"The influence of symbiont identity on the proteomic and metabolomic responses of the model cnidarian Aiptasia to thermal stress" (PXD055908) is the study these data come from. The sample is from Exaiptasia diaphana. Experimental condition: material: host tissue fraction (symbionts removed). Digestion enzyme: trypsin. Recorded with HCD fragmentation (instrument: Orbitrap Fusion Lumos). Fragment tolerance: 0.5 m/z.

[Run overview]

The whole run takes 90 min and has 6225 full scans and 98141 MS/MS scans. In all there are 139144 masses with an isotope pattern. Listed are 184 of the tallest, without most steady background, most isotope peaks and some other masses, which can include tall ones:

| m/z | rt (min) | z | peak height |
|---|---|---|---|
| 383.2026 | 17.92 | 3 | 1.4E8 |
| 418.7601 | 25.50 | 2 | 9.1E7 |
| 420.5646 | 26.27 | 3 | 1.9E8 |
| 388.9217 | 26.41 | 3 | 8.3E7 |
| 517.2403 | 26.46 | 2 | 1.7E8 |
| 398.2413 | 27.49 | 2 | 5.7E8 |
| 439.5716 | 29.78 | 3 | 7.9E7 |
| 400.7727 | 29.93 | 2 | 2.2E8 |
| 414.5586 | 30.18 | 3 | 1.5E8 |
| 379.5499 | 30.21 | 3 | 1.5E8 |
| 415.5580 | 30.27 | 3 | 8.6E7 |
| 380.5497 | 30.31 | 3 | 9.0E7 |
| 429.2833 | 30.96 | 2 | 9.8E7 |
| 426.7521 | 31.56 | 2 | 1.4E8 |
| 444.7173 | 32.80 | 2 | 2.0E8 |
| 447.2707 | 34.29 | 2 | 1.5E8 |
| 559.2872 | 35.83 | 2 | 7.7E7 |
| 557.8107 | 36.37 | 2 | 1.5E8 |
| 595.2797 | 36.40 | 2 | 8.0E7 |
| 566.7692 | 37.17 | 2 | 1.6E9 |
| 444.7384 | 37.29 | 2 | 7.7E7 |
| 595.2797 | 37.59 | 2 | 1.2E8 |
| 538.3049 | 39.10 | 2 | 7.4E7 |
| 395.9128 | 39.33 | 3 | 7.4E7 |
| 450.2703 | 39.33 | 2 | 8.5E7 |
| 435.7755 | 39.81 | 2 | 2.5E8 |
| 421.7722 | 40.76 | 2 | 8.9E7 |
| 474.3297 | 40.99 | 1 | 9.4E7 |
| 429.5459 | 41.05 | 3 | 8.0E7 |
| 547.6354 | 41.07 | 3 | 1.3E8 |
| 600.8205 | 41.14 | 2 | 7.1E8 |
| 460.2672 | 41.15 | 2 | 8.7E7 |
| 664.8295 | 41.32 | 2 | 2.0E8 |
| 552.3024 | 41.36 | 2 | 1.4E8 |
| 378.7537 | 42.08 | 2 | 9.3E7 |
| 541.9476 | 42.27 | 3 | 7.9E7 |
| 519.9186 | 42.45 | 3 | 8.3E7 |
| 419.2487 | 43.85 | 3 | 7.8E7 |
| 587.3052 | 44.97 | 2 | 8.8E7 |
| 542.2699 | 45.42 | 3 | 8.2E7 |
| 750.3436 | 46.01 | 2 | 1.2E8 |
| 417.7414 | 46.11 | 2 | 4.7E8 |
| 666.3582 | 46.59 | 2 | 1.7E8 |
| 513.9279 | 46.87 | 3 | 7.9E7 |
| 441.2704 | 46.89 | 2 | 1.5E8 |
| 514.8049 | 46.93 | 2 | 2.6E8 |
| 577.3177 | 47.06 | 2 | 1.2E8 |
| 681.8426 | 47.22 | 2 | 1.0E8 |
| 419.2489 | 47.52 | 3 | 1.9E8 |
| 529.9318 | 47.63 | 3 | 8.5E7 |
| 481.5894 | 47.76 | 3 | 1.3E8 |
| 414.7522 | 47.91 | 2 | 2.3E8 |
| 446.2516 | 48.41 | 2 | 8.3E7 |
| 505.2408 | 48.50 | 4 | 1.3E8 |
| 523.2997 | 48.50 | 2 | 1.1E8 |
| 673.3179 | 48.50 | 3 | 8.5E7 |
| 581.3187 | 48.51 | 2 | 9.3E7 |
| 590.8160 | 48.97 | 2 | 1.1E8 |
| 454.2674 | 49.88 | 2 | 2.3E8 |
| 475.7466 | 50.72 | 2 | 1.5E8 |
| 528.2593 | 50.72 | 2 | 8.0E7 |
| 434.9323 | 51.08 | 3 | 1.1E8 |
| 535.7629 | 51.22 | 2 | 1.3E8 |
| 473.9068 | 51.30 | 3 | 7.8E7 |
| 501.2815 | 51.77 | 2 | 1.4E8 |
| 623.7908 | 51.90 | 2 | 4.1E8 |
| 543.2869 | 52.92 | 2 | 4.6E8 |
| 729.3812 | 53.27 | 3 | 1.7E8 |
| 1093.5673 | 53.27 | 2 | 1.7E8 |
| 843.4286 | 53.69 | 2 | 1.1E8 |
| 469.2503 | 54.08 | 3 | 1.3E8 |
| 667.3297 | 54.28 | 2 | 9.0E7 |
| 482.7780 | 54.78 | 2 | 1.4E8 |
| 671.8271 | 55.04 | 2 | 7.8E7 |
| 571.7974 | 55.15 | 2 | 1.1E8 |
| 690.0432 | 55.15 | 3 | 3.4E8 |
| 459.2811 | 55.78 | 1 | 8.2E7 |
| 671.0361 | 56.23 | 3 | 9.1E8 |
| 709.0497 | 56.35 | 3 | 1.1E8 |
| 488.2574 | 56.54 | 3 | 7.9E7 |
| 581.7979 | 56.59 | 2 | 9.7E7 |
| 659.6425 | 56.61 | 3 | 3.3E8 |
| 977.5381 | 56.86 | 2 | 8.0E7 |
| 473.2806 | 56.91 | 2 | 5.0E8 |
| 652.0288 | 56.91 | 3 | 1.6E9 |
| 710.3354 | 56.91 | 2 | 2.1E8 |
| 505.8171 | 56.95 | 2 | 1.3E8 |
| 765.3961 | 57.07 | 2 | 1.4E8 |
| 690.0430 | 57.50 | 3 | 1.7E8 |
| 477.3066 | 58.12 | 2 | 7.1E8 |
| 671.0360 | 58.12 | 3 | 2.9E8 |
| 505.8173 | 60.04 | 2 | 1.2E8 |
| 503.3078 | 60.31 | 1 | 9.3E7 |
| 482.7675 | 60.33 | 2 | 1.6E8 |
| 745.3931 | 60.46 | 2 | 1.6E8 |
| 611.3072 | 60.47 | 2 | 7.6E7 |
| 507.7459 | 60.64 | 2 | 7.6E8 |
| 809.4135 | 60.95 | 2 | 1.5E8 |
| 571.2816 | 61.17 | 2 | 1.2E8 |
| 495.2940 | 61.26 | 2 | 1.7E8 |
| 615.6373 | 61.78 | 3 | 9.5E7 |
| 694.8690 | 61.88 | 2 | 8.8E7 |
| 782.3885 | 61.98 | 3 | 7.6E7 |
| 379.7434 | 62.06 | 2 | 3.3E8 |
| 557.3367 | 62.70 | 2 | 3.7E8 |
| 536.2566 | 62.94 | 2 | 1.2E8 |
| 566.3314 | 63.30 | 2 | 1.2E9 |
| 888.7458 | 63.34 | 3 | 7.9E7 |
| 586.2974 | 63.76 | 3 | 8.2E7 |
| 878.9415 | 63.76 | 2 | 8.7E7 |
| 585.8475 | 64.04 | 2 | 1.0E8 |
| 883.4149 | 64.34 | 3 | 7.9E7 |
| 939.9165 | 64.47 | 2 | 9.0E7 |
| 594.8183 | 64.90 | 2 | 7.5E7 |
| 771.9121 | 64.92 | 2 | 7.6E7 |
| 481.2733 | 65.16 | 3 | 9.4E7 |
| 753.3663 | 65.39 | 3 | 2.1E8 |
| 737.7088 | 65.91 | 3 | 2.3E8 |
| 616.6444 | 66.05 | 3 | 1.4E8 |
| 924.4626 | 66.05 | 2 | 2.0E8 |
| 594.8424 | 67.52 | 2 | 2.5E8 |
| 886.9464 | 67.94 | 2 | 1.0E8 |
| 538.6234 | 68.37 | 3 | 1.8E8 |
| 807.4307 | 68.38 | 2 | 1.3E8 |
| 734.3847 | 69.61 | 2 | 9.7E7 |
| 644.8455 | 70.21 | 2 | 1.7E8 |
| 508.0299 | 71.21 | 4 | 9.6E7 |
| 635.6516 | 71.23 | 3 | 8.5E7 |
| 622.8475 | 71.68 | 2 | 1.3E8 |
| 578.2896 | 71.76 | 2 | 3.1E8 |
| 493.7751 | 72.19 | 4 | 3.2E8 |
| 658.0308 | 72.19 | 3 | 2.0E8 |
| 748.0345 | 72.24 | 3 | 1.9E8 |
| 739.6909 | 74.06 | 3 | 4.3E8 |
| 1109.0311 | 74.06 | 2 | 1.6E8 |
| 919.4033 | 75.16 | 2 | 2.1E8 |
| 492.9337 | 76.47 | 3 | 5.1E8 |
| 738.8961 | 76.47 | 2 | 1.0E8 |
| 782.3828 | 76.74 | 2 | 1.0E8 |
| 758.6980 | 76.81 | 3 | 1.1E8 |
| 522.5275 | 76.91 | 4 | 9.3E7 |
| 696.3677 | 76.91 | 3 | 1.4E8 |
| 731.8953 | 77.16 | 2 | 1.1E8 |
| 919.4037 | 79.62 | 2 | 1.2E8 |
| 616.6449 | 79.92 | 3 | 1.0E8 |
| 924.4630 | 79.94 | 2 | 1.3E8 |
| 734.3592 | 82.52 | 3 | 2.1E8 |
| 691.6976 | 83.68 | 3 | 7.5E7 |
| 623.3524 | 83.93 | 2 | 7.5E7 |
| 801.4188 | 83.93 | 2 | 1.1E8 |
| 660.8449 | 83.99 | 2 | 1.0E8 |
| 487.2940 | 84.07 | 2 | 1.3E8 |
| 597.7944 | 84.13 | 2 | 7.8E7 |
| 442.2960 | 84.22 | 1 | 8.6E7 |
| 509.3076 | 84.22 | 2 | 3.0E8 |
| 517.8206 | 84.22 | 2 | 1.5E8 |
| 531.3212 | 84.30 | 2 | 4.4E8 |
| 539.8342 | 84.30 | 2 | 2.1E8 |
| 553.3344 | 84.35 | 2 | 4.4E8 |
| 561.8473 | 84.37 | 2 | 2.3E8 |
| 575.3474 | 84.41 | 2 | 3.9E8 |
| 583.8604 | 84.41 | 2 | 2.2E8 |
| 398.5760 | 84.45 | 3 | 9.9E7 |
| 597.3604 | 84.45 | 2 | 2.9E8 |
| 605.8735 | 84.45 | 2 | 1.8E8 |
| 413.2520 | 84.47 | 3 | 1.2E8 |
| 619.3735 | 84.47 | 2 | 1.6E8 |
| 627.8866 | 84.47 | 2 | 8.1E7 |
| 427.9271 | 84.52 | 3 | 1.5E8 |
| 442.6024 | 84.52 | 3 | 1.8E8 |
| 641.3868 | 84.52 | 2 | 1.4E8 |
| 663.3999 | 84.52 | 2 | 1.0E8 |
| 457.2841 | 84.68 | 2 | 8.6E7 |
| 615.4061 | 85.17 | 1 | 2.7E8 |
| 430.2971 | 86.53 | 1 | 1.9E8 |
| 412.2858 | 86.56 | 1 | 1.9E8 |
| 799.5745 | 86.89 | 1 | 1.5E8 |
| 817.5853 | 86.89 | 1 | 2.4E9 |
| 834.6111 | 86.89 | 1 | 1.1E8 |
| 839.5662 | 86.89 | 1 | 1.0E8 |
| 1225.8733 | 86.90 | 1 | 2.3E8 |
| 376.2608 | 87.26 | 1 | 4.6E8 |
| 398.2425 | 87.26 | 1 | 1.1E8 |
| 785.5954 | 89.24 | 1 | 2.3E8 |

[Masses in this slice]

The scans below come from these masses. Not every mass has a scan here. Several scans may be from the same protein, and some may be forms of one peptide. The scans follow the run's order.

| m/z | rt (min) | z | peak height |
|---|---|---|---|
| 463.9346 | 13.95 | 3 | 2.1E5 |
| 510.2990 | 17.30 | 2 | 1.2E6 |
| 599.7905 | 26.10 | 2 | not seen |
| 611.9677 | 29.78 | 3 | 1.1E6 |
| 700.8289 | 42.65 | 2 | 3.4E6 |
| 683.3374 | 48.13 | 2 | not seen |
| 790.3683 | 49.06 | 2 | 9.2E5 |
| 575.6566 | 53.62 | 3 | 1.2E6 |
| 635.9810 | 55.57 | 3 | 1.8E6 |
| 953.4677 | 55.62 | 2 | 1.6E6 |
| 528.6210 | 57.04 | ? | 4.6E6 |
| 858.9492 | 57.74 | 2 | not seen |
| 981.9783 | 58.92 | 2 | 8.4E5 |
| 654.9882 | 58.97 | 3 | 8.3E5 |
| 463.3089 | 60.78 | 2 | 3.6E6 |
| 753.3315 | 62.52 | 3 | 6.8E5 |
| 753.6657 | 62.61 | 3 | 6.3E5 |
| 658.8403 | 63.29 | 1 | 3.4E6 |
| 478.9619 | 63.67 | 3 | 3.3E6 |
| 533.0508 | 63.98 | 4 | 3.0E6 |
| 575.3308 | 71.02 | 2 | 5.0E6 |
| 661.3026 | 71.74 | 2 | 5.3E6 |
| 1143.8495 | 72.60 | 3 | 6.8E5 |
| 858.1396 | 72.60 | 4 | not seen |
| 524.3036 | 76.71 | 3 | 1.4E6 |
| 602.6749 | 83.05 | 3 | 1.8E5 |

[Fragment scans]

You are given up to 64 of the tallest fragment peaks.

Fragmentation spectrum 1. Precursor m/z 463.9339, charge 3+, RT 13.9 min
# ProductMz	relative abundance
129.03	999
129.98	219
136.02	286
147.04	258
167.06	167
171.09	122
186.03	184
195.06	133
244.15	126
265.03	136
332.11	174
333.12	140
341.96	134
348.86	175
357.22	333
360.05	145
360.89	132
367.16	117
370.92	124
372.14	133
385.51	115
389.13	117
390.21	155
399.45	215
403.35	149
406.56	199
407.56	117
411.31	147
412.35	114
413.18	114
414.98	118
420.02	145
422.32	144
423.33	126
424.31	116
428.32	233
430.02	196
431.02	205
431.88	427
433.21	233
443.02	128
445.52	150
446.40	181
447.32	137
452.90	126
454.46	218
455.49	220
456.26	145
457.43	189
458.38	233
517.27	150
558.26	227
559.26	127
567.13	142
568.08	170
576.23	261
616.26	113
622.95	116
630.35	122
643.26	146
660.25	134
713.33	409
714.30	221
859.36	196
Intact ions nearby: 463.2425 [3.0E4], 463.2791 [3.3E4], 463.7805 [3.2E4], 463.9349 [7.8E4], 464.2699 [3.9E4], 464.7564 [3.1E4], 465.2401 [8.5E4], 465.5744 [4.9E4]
What each peak is: 147.04 y1 +K; 389.13 y3 +NQ; 517.27 y4 +K; 616.26 y5 +V; 713.33 y6 +P; 357.22 y6^2; 457.43 y8^2 +VT; 576.23 b5; 129.03 b2^2 or y1-H2O; 136.02 imm Y; 714.30 y6+i
Candidate peptides: {"KQGYVTPVKNQK": 0.99}

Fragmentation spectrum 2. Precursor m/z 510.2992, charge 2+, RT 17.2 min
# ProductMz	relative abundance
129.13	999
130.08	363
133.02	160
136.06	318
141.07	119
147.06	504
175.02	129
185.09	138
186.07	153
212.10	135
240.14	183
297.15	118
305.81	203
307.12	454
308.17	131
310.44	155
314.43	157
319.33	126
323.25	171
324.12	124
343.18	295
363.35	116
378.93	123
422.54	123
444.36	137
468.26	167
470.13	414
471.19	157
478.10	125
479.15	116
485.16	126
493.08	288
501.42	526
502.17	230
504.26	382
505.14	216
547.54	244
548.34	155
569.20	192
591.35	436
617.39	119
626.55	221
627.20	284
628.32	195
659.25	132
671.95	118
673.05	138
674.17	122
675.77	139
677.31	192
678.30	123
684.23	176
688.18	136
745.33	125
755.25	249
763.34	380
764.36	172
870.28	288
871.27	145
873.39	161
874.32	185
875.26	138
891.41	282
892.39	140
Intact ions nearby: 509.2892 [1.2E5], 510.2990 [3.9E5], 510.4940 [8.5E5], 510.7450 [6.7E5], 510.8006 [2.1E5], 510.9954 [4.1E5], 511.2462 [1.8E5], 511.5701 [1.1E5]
What each peak is: 147.06 y1 +K; 343.18 y3 +PV; 444.36 y4 +T; 763.34 y7 +GYV; 891.41 y8 +Q; 677.31 b6; 873.39 b8 +PV; 129.13 y1-H2O; 745.33 y7-H2O; 240.14 b2-NH3; 297.15 b3-NH3; 659.25 b6-H2O; 501.42 prec-H2O^2; 136.06 imm Y; 764.36 y7+i; 892.39 y8+i
Candidate peptides: {"KQGYVTPVK": 0.98}

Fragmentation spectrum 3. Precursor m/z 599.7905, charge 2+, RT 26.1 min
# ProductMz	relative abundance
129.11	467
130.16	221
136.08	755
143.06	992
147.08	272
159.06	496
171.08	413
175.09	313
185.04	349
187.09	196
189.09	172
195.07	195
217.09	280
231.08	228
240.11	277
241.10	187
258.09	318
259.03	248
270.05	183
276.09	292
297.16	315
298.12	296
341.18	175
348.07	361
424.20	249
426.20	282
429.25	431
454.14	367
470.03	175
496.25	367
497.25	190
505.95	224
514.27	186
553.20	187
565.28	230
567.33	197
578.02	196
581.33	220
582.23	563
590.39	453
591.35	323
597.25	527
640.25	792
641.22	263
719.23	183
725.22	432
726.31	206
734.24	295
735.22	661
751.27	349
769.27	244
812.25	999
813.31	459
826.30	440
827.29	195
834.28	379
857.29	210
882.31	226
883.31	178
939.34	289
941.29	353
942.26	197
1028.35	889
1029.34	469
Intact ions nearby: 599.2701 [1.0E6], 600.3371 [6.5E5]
What each peak is: 175.09 y1 +R; 496.25 y4 +SYA; 597.25 y5 +T; 725.22 y6 +Q; 812.25 y7 +S; 941.29 y8 +E; 1028.35 y9 +S; 171.08 b2 +GL; 258.09 b3 +S; 240.11 b3-H2O; 143.06 a2; 590.39 prec-H2O^2; 136.08 imm Y; 726.31 y6+i; 813.31 y7+i; 942.26 y8+i; 1029.34 y9+i
Candidate peptides: {"GLSESQTSYAR": 0.99}

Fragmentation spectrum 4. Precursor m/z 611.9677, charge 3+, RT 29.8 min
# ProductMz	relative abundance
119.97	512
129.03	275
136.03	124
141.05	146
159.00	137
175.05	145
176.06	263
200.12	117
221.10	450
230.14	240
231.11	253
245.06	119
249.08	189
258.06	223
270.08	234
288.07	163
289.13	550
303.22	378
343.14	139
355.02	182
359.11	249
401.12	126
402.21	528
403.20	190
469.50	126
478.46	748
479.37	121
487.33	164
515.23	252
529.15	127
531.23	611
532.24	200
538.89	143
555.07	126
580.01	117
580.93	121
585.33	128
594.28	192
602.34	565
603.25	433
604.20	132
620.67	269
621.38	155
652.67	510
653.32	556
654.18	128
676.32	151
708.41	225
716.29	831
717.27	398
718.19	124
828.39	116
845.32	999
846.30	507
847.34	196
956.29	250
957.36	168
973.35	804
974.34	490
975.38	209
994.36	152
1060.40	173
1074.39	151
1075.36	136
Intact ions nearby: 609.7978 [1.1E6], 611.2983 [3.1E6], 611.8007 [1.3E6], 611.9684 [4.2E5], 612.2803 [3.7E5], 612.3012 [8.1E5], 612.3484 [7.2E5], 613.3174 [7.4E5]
What each peak is: 175.05 y1 +R; 303.22 y2 +K; 515.23 y4 +PD; 258.06 y4^2; 973.35 y9; 487.33 y9^2; 1060.40 y10 +S; 531.23 y10^2; 652.67 y12^2 +PM(+15.99); 159.00 b2 +GT; 288.07 b3 +E; 401.12 b4 +L; 529.15 b5 +Q; 141.05 b2-H2O; 270.08 b3-H2O; 594.28 b12-H2O^2; 974.34 y9+i
Candidate peptides: {"GTELQPM(+15.99)SSSGNIPDKR as its M+1 isotope": 0.99}

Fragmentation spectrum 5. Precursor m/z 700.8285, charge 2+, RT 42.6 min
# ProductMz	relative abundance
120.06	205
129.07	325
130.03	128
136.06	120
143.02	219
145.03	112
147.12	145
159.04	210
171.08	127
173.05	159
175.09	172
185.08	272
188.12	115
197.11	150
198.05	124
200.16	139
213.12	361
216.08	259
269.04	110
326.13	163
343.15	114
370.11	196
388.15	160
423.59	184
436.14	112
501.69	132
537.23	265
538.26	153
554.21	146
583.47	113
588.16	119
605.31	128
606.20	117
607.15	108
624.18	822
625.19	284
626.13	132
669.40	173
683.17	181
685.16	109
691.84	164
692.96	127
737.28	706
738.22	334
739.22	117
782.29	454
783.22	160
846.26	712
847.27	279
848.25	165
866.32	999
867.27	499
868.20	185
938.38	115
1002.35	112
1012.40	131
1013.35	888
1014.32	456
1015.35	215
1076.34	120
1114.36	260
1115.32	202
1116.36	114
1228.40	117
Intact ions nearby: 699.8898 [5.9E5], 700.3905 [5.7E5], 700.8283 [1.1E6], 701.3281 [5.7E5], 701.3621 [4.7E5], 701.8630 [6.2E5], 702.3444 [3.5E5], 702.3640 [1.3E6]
What each peak is: 175.09 y1 +R; 436.14 y3 +C(+57.02)T; 537.23 y4 +T; 624.18 y5 +S; 737.28 y6 +I; 866.32 y7 +E; 1013.35 y8 +F; 1114.36 y9 +T; 1228.40 y10 +N; 173.05 b2 +AT; 388.15 b4 +NT; 269.04 b3-H2O; 370.11 b4-H2O; 846.26 b8-H2O; 145.03 a2; 691.84 prec-H2O^2; 120.06 imm F; 625.19 y5+i; 738.22 y6+i; 867.27 y7+i; 1014.32 y8+i; 1115.32 y9+i
Candidate peptides: {"ATNTFEISTC(+57.02)TR": 0.99}

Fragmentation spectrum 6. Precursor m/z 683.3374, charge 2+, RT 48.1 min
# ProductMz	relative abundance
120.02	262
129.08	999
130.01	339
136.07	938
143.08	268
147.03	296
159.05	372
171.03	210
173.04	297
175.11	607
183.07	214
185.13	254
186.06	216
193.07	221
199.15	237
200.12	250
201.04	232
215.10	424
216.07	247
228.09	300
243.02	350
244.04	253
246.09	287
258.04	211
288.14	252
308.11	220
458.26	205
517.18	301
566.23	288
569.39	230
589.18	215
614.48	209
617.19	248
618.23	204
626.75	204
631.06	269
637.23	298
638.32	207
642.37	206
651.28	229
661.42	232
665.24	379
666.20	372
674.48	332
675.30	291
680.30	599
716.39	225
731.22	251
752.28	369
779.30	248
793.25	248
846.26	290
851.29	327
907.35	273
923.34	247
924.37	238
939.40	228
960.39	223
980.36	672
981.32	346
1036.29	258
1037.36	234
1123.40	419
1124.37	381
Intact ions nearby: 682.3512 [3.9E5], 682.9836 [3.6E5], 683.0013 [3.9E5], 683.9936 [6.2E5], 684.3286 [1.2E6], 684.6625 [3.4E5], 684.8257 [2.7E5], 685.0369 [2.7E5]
What each peak is: 175.11 y1 +R; 246.09 y2 +A; 637.23 y5 +LYD; 752.28 y6 +D; 851.29 y7 +V; 1036.29 y9 +GQ; 1123.40 y10 +S; 626.75 y11^2 +E; 243.02 b2 +LE; 228.09 y2-H2O; 215.10 a2; 674.48 prec-H2O^2; 136.07 imm Y
Candidate peptides: {"LESGQVDLYDAR": 0.95}

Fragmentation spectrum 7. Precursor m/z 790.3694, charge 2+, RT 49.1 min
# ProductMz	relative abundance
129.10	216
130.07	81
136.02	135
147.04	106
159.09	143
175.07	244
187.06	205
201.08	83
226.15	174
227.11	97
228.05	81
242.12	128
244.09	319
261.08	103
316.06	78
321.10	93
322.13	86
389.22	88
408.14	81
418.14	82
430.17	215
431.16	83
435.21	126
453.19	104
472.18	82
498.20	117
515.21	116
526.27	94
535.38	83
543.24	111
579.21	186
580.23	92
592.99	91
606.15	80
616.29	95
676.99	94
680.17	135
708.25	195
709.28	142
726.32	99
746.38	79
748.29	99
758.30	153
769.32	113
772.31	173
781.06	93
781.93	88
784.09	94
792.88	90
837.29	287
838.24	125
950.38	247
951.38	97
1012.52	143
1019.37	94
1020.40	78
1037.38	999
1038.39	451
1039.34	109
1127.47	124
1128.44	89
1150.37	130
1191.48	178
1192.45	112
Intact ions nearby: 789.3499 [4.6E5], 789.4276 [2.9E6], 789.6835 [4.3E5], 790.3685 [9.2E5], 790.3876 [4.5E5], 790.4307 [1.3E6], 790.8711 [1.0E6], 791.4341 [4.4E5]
What each peak is: 175.07 y1 +R; 435.21 y3 +PY; 579.21 y5 +GS; 708.25 y6 +E; 837.29 y7 +E; 950.38 y8 +L; 1037.38 y9 +S; 1150.37 y10 +I; 187.06 b2 +GE; 316.06 b3 +E; 430.17 b4 +N; 543.24 b5 +I; 321.10 y2-NH3; 418.14 y3-NH3; 1019.37 y9-H2O; 726.32 b7-NH3; 1127.47 b11-H2O; 159.09 a2; 515.21 a5; 136.02 imm Y; 431.16 b4+i; 580.23 y5+i; 838.24 y7+i; 951.38 y8+i; 1038.39 y9+i
Candidate peptides: {"GEENISLEEGSPYR": 0.99}

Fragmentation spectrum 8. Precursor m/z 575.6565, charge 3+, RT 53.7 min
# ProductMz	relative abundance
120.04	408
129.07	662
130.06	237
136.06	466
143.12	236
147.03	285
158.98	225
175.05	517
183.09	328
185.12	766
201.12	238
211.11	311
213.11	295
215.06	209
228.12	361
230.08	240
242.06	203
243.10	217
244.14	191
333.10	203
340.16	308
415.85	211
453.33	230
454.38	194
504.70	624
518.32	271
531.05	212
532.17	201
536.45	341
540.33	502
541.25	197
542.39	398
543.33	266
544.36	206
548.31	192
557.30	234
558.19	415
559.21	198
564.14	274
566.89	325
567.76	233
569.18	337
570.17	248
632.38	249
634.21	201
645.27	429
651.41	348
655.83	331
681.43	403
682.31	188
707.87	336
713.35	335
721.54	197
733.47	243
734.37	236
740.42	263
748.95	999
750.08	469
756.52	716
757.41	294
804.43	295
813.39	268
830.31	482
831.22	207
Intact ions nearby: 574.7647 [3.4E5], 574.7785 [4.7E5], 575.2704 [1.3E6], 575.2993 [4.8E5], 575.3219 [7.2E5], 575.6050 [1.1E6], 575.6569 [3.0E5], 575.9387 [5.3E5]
What each peak is: 147.03 y1 +K; 333.10 y3 +GE; 634.21 y6 +ADD; 733.47 y7 +V; 830.31 y8 +P; 415.85 y8^2; 651.41 y12^2; 707.87 y13^2 +L; 756.52 y14^2 +P; 504.70 y14^3; 542.39 y15^3 +I; 213.11 b2 +VI; 129.07 y1-H2O; 185.12 a2; 813.39 y15^2 or y8-NH3; 831.22 y8+i
Candidate peptides: {"VIPLEITKPVADDGEK as its M+1 isotope": 0.99}

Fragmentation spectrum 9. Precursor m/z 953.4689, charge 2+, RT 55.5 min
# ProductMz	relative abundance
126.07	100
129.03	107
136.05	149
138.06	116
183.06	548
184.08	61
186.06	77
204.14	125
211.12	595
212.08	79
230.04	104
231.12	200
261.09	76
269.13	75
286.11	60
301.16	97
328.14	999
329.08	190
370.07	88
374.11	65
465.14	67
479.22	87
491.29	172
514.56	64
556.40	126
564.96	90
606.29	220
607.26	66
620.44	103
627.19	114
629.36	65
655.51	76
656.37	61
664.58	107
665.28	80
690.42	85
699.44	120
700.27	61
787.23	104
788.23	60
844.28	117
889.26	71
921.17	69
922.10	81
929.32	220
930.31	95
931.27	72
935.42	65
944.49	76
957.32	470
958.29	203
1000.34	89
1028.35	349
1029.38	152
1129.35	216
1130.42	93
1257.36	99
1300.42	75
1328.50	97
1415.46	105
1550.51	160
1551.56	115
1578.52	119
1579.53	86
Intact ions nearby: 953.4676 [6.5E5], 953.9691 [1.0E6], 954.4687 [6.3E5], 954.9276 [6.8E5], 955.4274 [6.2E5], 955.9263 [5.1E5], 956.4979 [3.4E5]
What each peak is: 231.12 y2 +LV; 328.14 y3 +P; 491.29 y4 +Y; 627.19 b5; 787.23 b6 +C(+57.02); 844.28 b7 +G; 957.32 b8 +I; 479.22 b8^2; 1028.35 b9 +A; 514.56 b9^2; 1129.35 b10 +T; 1257.36 b11 +Q; 629.36 b11^2; 1328.50 b12 +A; 1415.46 b13 +S; 1578.52 b14 +Y; 929.32 a8; 1000.34 a9; 1300.42 a12; 944.49 prec-H2O^2; 136.05 imm Y; 788.23 b6+i; 958.29 b8+i; 1029.38 b9+i; 1130.42 b10+i; 1579.53 b14+i
Candidate peptides: {"NRNNQC(+57.02)GIATQASYPLV": 0.99}

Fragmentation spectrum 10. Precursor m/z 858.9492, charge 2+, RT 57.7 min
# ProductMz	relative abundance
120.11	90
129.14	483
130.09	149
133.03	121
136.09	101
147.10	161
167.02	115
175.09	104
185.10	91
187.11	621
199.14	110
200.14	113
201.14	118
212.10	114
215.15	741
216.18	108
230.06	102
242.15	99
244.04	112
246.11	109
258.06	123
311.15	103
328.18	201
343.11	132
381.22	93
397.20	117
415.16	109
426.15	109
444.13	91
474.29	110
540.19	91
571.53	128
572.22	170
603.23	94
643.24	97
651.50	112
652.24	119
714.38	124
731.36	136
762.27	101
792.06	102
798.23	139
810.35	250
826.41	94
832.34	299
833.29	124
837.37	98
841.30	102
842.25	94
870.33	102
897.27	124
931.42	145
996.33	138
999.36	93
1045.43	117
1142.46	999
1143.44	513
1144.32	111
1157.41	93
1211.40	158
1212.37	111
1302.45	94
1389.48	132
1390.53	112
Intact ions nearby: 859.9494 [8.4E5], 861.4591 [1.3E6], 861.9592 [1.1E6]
What each peak is: 147.10 y1 +K; 246.11 y2 +V; 474.29 y4 +EV; 603.23 y5 +E; 731.36 y6 +Q; 832.34 y7 +T; 931.42 y8 +V; 1045.43 y9 +N; 1142.46 y10 +P; 1302.45 y11 +C(+57.02); 1389.48 y12 +S; 215.15 b2 +TL; 328.18 b3 +L; 415.16 b4 +S; 129.14 y1-H2O; 397.20 b4-H2O; 187.11 a2; 833.29 y7+i; 1143.44 y10+i; 1390.53 y12+i
Candidate peptides: {"TLLSC(+57.02)PNVTQEEVVK": 0.99}

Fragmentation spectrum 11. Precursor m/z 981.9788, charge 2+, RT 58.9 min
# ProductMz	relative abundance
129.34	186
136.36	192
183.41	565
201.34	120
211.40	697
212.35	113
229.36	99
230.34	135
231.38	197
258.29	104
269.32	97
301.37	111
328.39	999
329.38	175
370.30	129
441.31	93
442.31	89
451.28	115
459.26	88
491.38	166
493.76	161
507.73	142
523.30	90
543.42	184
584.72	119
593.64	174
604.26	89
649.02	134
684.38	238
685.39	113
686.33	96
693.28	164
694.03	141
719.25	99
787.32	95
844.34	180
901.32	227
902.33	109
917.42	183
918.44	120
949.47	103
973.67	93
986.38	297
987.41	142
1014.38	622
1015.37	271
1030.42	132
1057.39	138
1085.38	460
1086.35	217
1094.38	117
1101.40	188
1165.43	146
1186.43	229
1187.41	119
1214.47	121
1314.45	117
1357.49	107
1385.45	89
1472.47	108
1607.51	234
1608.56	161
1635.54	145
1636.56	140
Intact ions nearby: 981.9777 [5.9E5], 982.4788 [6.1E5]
Compared with scan 9, the neutral mass is about 57.02 Da heavier. Shared peaks include scan 9's y2 and y4. Shifted by that mass: that scan's b5 to 684.38, b6 to 844.34, b7 to 901.32, b8 to 1014.38, b9 to 1085.38.
What each peak is: 231.38 y2 +LV; 491.38 y4 +YP; 949.47 y9; 684.38 b5; 844.34 b6 +C(+57.02); 901.32 b7 +G; 1014.38 b8 +I; 1085.38 b9 +A; 543.42 b9^2; 1186.43 b10 +T; 1314.45 b11 +Q; 328.39 y3 or b2; 1635.54 b14 or y15; 685.39 b5+i; 902.33 b7+i; 1015.37 b8+i; 1086.35 b9+i; 1187.41 b10+i
Candidate peptides: {"(+57.02)-NRNNQC(+57.02)GIATQASYPLV": 0.70}

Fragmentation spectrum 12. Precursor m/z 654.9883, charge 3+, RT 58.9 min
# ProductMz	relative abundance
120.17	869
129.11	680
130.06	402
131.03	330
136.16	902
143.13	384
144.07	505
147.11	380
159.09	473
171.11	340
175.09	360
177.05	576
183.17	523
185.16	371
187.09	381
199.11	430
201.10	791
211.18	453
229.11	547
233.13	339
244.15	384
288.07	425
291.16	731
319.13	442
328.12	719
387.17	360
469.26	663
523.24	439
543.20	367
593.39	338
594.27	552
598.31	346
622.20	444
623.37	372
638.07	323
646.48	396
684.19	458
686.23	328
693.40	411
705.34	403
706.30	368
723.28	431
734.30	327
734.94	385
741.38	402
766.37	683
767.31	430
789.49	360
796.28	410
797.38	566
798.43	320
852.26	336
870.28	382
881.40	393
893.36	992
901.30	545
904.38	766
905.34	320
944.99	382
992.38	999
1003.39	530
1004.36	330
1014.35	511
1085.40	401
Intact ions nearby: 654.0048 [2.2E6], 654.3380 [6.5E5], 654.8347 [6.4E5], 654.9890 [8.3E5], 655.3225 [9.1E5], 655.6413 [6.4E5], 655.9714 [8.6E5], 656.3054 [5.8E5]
What each peak is: 684.19 b5; 901.30 b7 +C(+57.02)G; 1014.35 b8 +I; 1085.40 b9 +A; 543.20 b9^2; 693.40 b12^2 +TQA; 144.07 a1; 328.12 y3 or b2
Candidate peptides: {"(+57.02)-NRNNQC(+57.02)GIATQASYPLV": 0.35}

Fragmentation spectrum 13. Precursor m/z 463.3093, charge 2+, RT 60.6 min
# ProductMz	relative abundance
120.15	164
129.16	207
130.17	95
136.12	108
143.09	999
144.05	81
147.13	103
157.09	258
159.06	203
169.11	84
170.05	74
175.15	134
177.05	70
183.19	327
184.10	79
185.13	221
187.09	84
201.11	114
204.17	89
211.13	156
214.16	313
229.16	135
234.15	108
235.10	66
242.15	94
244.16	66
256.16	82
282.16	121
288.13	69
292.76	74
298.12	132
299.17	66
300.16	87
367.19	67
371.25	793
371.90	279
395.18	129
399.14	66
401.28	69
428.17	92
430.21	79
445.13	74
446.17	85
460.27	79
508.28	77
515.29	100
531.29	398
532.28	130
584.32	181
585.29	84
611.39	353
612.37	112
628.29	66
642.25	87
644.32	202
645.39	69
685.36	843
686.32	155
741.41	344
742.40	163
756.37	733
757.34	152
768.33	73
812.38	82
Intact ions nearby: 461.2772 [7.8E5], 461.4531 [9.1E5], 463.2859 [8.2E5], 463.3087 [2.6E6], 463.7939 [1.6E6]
What each peak is: 147.13 y1 +K; 234.15 y2 +S; 460.27 y4 +LL; 531.29 y5 +A; 644.32 y6 +I; 741.41 y7 +P; 371.25 y7^2; 812.38 y8 +A; 185.13 b2 +IA; 282.16 b3 +P; 395.18 b4 +I; 157.09 a2; 367.19 a4; 532.28 y5+i; 645.39 y6+i; 742.40 y7+i
Candidate peptides: {"IAPIALLSK": 0.99}

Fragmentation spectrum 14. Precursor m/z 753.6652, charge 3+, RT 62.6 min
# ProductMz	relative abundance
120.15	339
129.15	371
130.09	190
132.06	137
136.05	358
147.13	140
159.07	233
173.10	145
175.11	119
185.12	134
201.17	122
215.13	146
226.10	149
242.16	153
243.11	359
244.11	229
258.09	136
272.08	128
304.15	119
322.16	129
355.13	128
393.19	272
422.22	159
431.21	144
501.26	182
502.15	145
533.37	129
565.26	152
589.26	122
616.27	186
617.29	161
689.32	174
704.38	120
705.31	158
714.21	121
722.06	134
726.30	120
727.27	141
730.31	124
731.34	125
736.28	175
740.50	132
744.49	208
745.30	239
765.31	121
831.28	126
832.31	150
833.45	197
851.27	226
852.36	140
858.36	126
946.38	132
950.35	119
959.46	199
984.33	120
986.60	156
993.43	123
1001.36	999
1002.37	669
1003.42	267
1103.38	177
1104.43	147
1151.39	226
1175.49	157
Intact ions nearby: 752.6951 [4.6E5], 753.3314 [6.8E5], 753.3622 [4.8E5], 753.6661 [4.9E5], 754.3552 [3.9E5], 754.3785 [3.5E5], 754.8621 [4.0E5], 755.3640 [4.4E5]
What each peak is: 147.13 y1 +K; 431.21 y3 +HF; 616.27 y5 +GQ; 745.30 y6 +E; 858.36 y7 +L; 1103.38 y10 +TGS; 740.50 y14^2; 833.45 y15^2 +W; 129.15 y1-H2O; 727.27 y6-H2O; 984.33 y9-H2O; 272.08 b2-NH3; 120.15 imm F; 159.07 imm W; 1104.43 y10+i
Candidate peptides: {"QC(+57.02)GSC(+57.02)WAFSATGSLEGQHFK as its M+1 isotope": 0.98}

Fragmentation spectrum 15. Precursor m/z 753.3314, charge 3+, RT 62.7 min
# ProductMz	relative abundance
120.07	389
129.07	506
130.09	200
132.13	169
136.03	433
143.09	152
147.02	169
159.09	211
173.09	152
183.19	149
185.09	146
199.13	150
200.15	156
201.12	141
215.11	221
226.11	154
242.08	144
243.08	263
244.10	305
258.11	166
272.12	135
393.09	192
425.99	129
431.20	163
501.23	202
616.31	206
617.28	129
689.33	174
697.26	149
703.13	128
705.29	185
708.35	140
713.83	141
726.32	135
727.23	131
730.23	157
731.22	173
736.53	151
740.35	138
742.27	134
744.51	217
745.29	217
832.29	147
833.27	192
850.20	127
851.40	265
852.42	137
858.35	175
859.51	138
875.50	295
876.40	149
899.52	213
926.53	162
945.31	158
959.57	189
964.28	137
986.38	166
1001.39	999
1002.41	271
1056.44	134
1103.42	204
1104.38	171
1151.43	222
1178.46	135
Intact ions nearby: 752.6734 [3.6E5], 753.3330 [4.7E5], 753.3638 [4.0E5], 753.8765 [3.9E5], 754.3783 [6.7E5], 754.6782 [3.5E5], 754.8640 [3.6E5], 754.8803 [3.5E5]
What each peak is: 147.02 y1 +K; 431.20 y3 +HF; 616.31 y5 +GQ; 745.29 y6 +E; 858.35 y7 +L; 945.31 y8 +S; 1002.41 y9 +G; 1103.42 y10 +T; 705.29 y13^2 +FSA; 740.35 y14^2 +A; 850.20 b7; 129.07 y1-H2O; 833.27 y15^2 or b7-NH3; 1056.44 b19^2 or y19-H2O^2; 120.07 imm F; 159.09 imm W; 1104.38 y10+i
Candidate peptides: {"QC(+57.02)GSC(+57.02)WAFSATGSLEGQHFK": 0.99}

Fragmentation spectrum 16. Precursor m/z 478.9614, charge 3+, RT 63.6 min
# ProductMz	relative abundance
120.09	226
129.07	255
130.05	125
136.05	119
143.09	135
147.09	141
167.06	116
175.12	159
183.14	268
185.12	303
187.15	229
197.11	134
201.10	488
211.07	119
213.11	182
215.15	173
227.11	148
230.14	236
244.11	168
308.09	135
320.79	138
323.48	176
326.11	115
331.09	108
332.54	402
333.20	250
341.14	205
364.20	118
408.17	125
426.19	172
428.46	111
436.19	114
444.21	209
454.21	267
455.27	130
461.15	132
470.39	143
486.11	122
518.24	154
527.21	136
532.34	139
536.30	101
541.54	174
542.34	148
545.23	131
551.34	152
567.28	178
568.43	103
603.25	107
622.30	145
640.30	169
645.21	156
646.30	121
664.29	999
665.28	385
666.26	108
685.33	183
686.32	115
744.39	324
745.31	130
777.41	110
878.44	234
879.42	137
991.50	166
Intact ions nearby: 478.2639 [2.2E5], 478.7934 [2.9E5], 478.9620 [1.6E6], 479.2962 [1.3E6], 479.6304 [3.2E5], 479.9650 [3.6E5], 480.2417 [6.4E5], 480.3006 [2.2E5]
What each peak is: 147.09 y1 +K; 341.14 y3 +GH; 454.21 y4 +I; 567.28 y5 +I; 664.29 y6 +P; 332.54 y6^2; 777.41 y7 +I; 878.44 y8 +T; 991.50 y9 +I; 215.15 b2 +IT; 444.21 b4 +TQ; 129.07 y1-H2O; 436.19 y4-H2O; 197.11 b2-H2O; 640.30 b6-H2O; 320.79 b6-H2O^2; 187.15 a2; 665.28 y6+i; 879.42 y8+i
Candidate peptides: {"ITTQITIPIIGHK": 0.99}

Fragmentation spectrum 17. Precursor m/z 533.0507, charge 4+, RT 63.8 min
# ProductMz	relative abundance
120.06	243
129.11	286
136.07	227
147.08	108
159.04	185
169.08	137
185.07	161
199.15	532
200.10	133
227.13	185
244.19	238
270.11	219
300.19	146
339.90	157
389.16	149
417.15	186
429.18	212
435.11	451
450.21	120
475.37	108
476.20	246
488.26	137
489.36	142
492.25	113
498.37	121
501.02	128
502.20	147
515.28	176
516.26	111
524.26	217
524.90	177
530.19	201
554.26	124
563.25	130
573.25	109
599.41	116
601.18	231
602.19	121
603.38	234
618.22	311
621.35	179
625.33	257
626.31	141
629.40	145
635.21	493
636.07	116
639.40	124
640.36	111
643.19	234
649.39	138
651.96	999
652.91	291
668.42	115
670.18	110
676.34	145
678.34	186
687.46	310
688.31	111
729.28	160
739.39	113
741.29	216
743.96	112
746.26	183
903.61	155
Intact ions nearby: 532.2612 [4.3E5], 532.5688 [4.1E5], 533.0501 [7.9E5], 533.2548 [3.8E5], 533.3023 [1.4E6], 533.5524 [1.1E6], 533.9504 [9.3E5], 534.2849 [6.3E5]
What each peak is: 147.08 y1 +K; 244.19 y2 +P; 429.18 y4 +GK; 625.33 y6 +PV; 739.39 y7 +N; 489.36 y9^2 +TH; 554.26 y10^2 +E; 603.38 y11^2 +V; 651.96 y12^2 +P; 435.11 y12^3; 687.46 y13^2 +A; 903.61 y17^2; 635.21 y18^3 +P; 227.13 b2 +LI; 643.19 b6; 618.22 b12-H2O^2; 199.15 a2; 743.96 y14^2 or b14-H2O^2; 120.06 imm F
Candidate peptides: {"LIPGDFLAPVETHNPVGKPK": 0.99}

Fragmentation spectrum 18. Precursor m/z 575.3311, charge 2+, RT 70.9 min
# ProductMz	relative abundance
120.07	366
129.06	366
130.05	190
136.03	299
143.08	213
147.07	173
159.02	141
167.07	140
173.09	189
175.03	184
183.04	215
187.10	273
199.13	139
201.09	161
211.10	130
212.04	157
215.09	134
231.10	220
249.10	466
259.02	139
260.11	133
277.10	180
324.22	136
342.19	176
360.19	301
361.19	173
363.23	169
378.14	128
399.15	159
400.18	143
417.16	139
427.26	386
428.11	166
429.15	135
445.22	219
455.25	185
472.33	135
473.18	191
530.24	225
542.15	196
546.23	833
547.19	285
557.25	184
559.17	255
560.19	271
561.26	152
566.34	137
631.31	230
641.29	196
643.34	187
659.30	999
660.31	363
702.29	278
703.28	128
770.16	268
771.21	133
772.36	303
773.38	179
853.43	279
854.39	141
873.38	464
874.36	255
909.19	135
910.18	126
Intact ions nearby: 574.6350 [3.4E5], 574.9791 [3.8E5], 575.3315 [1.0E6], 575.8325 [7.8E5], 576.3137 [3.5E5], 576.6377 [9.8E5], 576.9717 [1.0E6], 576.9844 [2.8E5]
What each peak is: 147.07 y1 +K; 546.23 y5; 659.30 y6 +L; 772.36 y7 +I; 873.38 y8 +T; 277.10 b2 +EF; 378.14 b3 +T; 129.06 y1-H2O; 259.02 b2-H2O; 360.19 b3-H2O; 473.18 b4-H2O; 643.34 b6-H2O; 249.10 a2; 566.34 prec-H2O^2; 120.07 imm F; 547.19 y5+i; 660.31 y6+i; 773.38 y7+i; 874.36 y8+i
Candidate peptides: {"EFTILGQTIK": 0.99}

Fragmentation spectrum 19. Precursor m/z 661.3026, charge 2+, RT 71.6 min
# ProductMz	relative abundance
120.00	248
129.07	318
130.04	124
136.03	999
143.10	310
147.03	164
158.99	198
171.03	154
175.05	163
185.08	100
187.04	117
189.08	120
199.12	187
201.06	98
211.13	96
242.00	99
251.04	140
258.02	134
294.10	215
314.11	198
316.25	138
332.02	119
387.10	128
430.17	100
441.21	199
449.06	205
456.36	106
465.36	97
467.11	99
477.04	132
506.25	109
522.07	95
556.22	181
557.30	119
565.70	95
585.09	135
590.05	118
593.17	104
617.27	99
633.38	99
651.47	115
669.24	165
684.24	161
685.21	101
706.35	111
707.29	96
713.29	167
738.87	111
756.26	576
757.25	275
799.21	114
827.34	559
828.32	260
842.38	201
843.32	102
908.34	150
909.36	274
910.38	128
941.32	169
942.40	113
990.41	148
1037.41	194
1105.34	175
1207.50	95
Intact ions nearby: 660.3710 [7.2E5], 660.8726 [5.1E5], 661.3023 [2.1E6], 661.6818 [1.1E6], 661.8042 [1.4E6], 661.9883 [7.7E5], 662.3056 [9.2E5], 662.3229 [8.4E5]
What each peak is: 147.03 y1 +K; 294.10 y2 +F; 441.21 y3 +F; 556.22 y4 +D; 669.24 y5 +I; 756.26 y6 +S; 827.34 y7 +A; 990.41 y8 +Y; 1105.34 y9 +D; 332.02 b3 +ESD; 129.07 y1-H2O; 314.11 b3-H2O; 477.04 b4-H2O; 189.08 a2; 467.11 a4; 120.00 imm F; 136.03 imm Y; 757.25 y6+i; 828.32 y7+i
Candidate peptides: {"ESDYASIDFFK": 0.99}

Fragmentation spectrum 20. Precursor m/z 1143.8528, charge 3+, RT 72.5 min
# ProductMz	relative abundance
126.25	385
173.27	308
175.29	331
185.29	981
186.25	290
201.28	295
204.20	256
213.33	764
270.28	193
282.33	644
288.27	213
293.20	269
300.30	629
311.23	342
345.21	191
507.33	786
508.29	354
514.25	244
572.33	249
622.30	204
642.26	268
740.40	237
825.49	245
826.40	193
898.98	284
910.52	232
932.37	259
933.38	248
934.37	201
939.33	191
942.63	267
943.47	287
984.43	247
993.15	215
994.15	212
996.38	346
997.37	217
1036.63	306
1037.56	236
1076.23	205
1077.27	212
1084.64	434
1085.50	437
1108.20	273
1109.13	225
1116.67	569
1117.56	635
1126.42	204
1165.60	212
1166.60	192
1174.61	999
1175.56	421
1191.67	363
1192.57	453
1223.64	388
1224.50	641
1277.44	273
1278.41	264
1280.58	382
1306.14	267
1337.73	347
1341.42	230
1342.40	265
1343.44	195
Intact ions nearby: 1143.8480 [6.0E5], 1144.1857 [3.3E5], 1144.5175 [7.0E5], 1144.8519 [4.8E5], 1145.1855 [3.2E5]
What each peak is: 175.29 y1 +R; 507.33 y4 +NAF; 622.30 y5 +D; 939.33 y8 +GLM(+15.99); 996.38 y9 +G; 1341.42 y12 +GC(+57.02)Q; 825.49 y15^2 +GNH; 898.98 y16^2 +F; 942.63 y17^2 +S; 993.15 y18^2 +T; 1036.63 y19^2 +S; 1116.67 y20^2 +C(+57.02); 1223.64 y22^2 +VD; 213.33 b2 +LV; 300.30 b3 +S; 282.33 b3-H2O; 910.52 b17-H2O^2; 185.29 a2; 508.29 y4+i; 997.37 y9+i
Candidate peptides: {"LVSLSEQNLVDC(+57.02)STSFGNHGC(+57.02)QGGLM(+15.99)DNAFR": 0.99}

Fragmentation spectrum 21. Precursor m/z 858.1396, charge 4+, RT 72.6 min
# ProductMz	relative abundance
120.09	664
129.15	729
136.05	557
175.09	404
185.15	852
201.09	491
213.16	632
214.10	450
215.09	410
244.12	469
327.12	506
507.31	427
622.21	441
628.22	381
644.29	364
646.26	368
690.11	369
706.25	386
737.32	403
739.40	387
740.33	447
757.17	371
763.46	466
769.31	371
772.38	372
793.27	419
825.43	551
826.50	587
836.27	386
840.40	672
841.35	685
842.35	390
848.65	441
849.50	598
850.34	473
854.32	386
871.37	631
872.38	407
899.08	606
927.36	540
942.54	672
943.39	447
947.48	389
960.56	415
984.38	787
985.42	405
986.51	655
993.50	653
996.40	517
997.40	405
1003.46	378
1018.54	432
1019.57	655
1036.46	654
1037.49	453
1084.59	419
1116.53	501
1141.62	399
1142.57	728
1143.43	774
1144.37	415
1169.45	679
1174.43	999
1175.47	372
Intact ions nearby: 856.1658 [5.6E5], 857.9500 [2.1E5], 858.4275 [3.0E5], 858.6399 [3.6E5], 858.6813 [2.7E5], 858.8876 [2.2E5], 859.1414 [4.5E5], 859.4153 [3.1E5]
The same neutral mass as scan 20, at another charge and at about the same time. The peaks in common include that scan's y4, y5, y9, y15^2, y16^2, y17^2, y19^2 and y20^2.
What each peak is: 175.09 y1 +R; 507.31 y4 +NAF; 622.21 y5 +D; 769.31 y6 +M(+15.99); 996.40 y9 +GGL; 825.43 y15^2; 899.08 y16^2 +F; 942.54 y17^2 +S; 1036.46 y19^2 +ST; 1116.53 y20^2 +C(+57.02); 1174.43 y21^2 +D; 213.16 b2 +LV; 871.37 b8; 984.38 b9 +L; 185.15 a2; 120.09 imm F; 872.38 b8+i; 985.42 b9+i; 997.40 y9+i
Candidate peptides: {"LVSLSEQNLVDC(+57.02)STSFGNHGC(+57.02)QGGLM(+15.99)DNAFR": 0.99}

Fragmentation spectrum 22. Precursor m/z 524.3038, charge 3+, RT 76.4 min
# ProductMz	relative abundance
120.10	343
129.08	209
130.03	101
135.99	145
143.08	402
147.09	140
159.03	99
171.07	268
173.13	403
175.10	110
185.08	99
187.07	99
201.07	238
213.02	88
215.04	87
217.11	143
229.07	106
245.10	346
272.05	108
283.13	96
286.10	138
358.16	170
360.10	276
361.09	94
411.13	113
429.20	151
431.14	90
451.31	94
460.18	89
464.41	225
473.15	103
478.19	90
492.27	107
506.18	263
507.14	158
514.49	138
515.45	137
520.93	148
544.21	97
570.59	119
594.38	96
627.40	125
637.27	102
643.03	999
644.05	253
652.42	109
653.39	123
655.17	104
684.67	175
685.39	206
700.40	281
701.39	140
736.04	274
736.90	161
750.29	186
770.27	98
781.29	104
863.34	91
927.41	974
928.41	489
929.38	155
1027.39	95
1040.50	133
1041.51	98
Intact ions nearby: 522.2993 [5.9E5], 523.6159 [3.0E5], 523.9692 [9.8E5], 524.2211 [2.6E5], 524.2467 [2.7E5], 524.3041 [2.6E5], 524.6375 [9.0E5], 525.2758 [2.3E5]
What each peak is: 147.09 y1 +K; 460.18 y4 +ALE; 927.41 y8; 464.41 y8^2; 1040.50 y9 +L; 520.93 y9^2; 594.38 y10^2 +F; 643.03 y11^2 +P; 700.40 y12^2 +D; 736.04 y13^2 +A; 171.07 b2 +VA; 286.10 b3 +D; 129.08 y1-H2O; 143.08 a2; 120.10 imm F; 928.41 y8+i; 1041.51 y9+i
Candidate peptides: {"VADPFLPLKEALEK as its M+1 isotope": 0.99}

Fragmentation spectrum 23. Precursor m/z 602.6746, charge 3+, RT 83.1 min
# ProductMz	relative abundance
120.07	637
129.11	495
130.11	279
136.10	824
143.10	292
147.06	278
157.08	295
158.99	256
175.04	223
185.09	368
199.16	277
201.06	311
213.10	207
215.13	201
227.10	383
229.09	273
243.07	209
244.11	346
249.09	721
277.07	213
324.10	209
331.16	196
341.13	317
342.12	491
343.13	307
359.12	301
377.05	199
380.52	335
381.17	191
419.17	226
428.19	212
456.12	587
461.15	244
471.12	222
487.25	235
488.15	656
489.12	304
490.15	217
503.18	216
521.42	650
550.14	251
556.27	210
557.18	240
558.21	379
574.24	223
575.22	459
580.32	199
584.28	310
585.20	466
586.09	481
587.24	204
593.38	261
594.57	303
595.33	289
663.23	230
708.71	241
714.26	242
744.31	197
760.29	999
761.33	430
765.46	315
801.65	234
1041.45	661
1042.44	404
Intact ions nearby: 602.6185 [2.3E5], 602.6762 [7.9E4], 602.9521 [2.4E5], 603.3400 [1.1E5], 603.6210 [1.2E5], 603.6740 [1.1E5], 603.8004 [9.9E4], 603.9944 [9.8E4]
What each peak is: 147.06 y1 +K; 331.16 y3 +LA; 558.21 y5 +KV; 744.31 y7 +AD; 1041.45 y10 +PAE; 521.42 y10^2; 594.57 y11^2 +F; 708.71 y13^2 +DI; 277.07 b2 +YI; 487.25 b4-H2O; 249.09 a2; 765.46 y14^2 or b6; 120.07 imm F; 136.10 imm Y; 1042.44 y10+i
Candidate peptides: {"YILDIFPAEADKVLAK": 0.99}

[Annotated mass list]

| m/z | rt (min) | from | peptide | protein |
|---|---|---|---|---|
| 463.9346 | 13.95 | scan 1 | KQGYVTPVKNQK | Cathepsin L (A0A913XHW7) |
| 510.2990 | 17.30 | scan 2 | KQGYVTPVK | Cathepsin L (A0A913XHW7) |
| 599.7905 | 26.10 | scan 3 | GLSESQTSYAR | Hemicentin-1-like (A0A913YRP2) |
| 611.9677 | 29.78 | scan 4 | GTELQPM(+15.99)SSSGNIPDKR as its M+1 isotope | Hemicentin-1-like (A0A913YRP2) |
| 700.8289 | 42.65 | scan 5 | ATNTFEISTC(+57.02)TR | a variant or close relative of Hemicentin-1-like (A0A913YRP2) |
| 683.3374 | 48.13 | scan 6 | LESGQVDLYDAR | VWFA domain-containing protein (A0A913XX11) |
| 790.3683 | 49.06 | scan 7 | GEENISLEEGSPYR | Hemicentin-1-like (A0A913YRP2) |
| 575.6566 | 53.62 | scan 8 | VIPLEITKPVADDGEK as its M+1 isotope | Metalloendopeptidase (A0A913Y6T1) |
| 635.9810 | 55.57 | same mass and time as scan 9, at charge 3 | NRNNQC(+57.02)GIATQASYPLV | Cathepsin L (A0A913XHW7) |
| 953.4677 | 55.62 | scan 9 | NRNNQC(+57.02)GIATQASYPLV | Cathepsin L (A0A913XHW7) |
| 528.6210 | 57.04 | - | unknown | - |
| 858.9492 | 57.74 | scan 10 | TLLSC(+57.02)PNVTQEEVVK | ADP-ribosylhydrolase ARH3 (A0A913Y3T6) |
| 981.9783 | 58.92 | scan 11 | (+57.02)-NRNNQC(+57.02)GIATQASYPLV (uncertain) | Cathepsin L (A0A913XHW7), if the peptide is right |
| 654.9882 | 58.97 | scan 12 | (+57.02)-NRNNQC(+57.02)GIATQASYPLV (only a guess) | Cathepsin L (A0A913XHW7), if the peptide is right |
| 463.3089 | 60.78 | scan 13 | IAPIALLSK | ADP-ribosylhydrolase ARH3 (A0A913Y3T6) |
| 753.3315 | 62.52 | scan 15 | QC(+57.02)GSC(+57.02)WAFSATGSLEGQHFK | Cathepsin L (A0A913XHW7) |
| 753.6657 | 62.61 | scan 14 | QC(+57.02)GSC(+57.02)WAFSATGSLEGQHFK as its M+1 isotope | Cathepsin L (A0A913XHW7) |
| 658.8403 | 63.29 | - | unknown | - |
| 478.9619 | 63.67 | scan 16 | ITTQITIPIIGHK | Uncharacterized protein (A0A913XGR2) |
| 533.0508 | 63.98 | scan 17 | LIPGDFLAPVETHNPVGKPK | Glucose-6-phosphate isomerase (A0A913XTH5) |
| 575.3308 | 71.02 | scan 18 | EFTILGQTIK | Uncharacterized protein (A0A913XGR2) |
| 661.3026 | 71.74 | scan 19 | ESDYASIDFFK | Hemicentin-1-like (A0A913YRP2) |
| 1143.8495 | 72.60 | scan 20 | LVSLSEQNLVDC(+57.02)STSFGNHGC(+57.02)QGGLM(+15.99)DNAFR | Cathepsin L (A0A913XHW7) |
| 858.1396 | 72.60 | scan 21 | LVSLSEQNLVDC(+57.02)STSFGNHGC(+57.02)QGGLM(+15.99)DNAFR | Cathepsin L (A0A913XHW7) |
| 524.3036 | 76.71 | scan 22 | VADPFLPLKEALEK as its M+1 isotope | Hemicentin-1-like (A0A913YRP2) |
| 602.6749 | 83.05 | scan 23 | YILDIFPAEADKVLAK | Uncharacterized protein (A0A913XF87) |

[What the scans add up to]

- Scans 1, 2, 9, 14, 15, 20 and 21: 5 peptides of Cathepsin L (A0A913XHW7). These scans cover residues 117-148, 153-183 and 309-325 of its 325 residues. Scans 11 and 12 may belong here too.
- Scans 3, 4, 5, 7, 19 and 22: 6 peptides of Hemicentin-1-like (A0A913YRP2) or of its close relatives.
- Scans 10 and 13: 2 peptides of ADP-ribosylhydrolase ARH3 (A0A913Y3T6). These scans cover residues 132-140 and 227-241 of its 329 residues.
- Scans 16 and 18: 2 peptides of Uncharacterized protein (A0A913XGR2). These scans cover residues 93-102 and 186-198 of its 207 residues.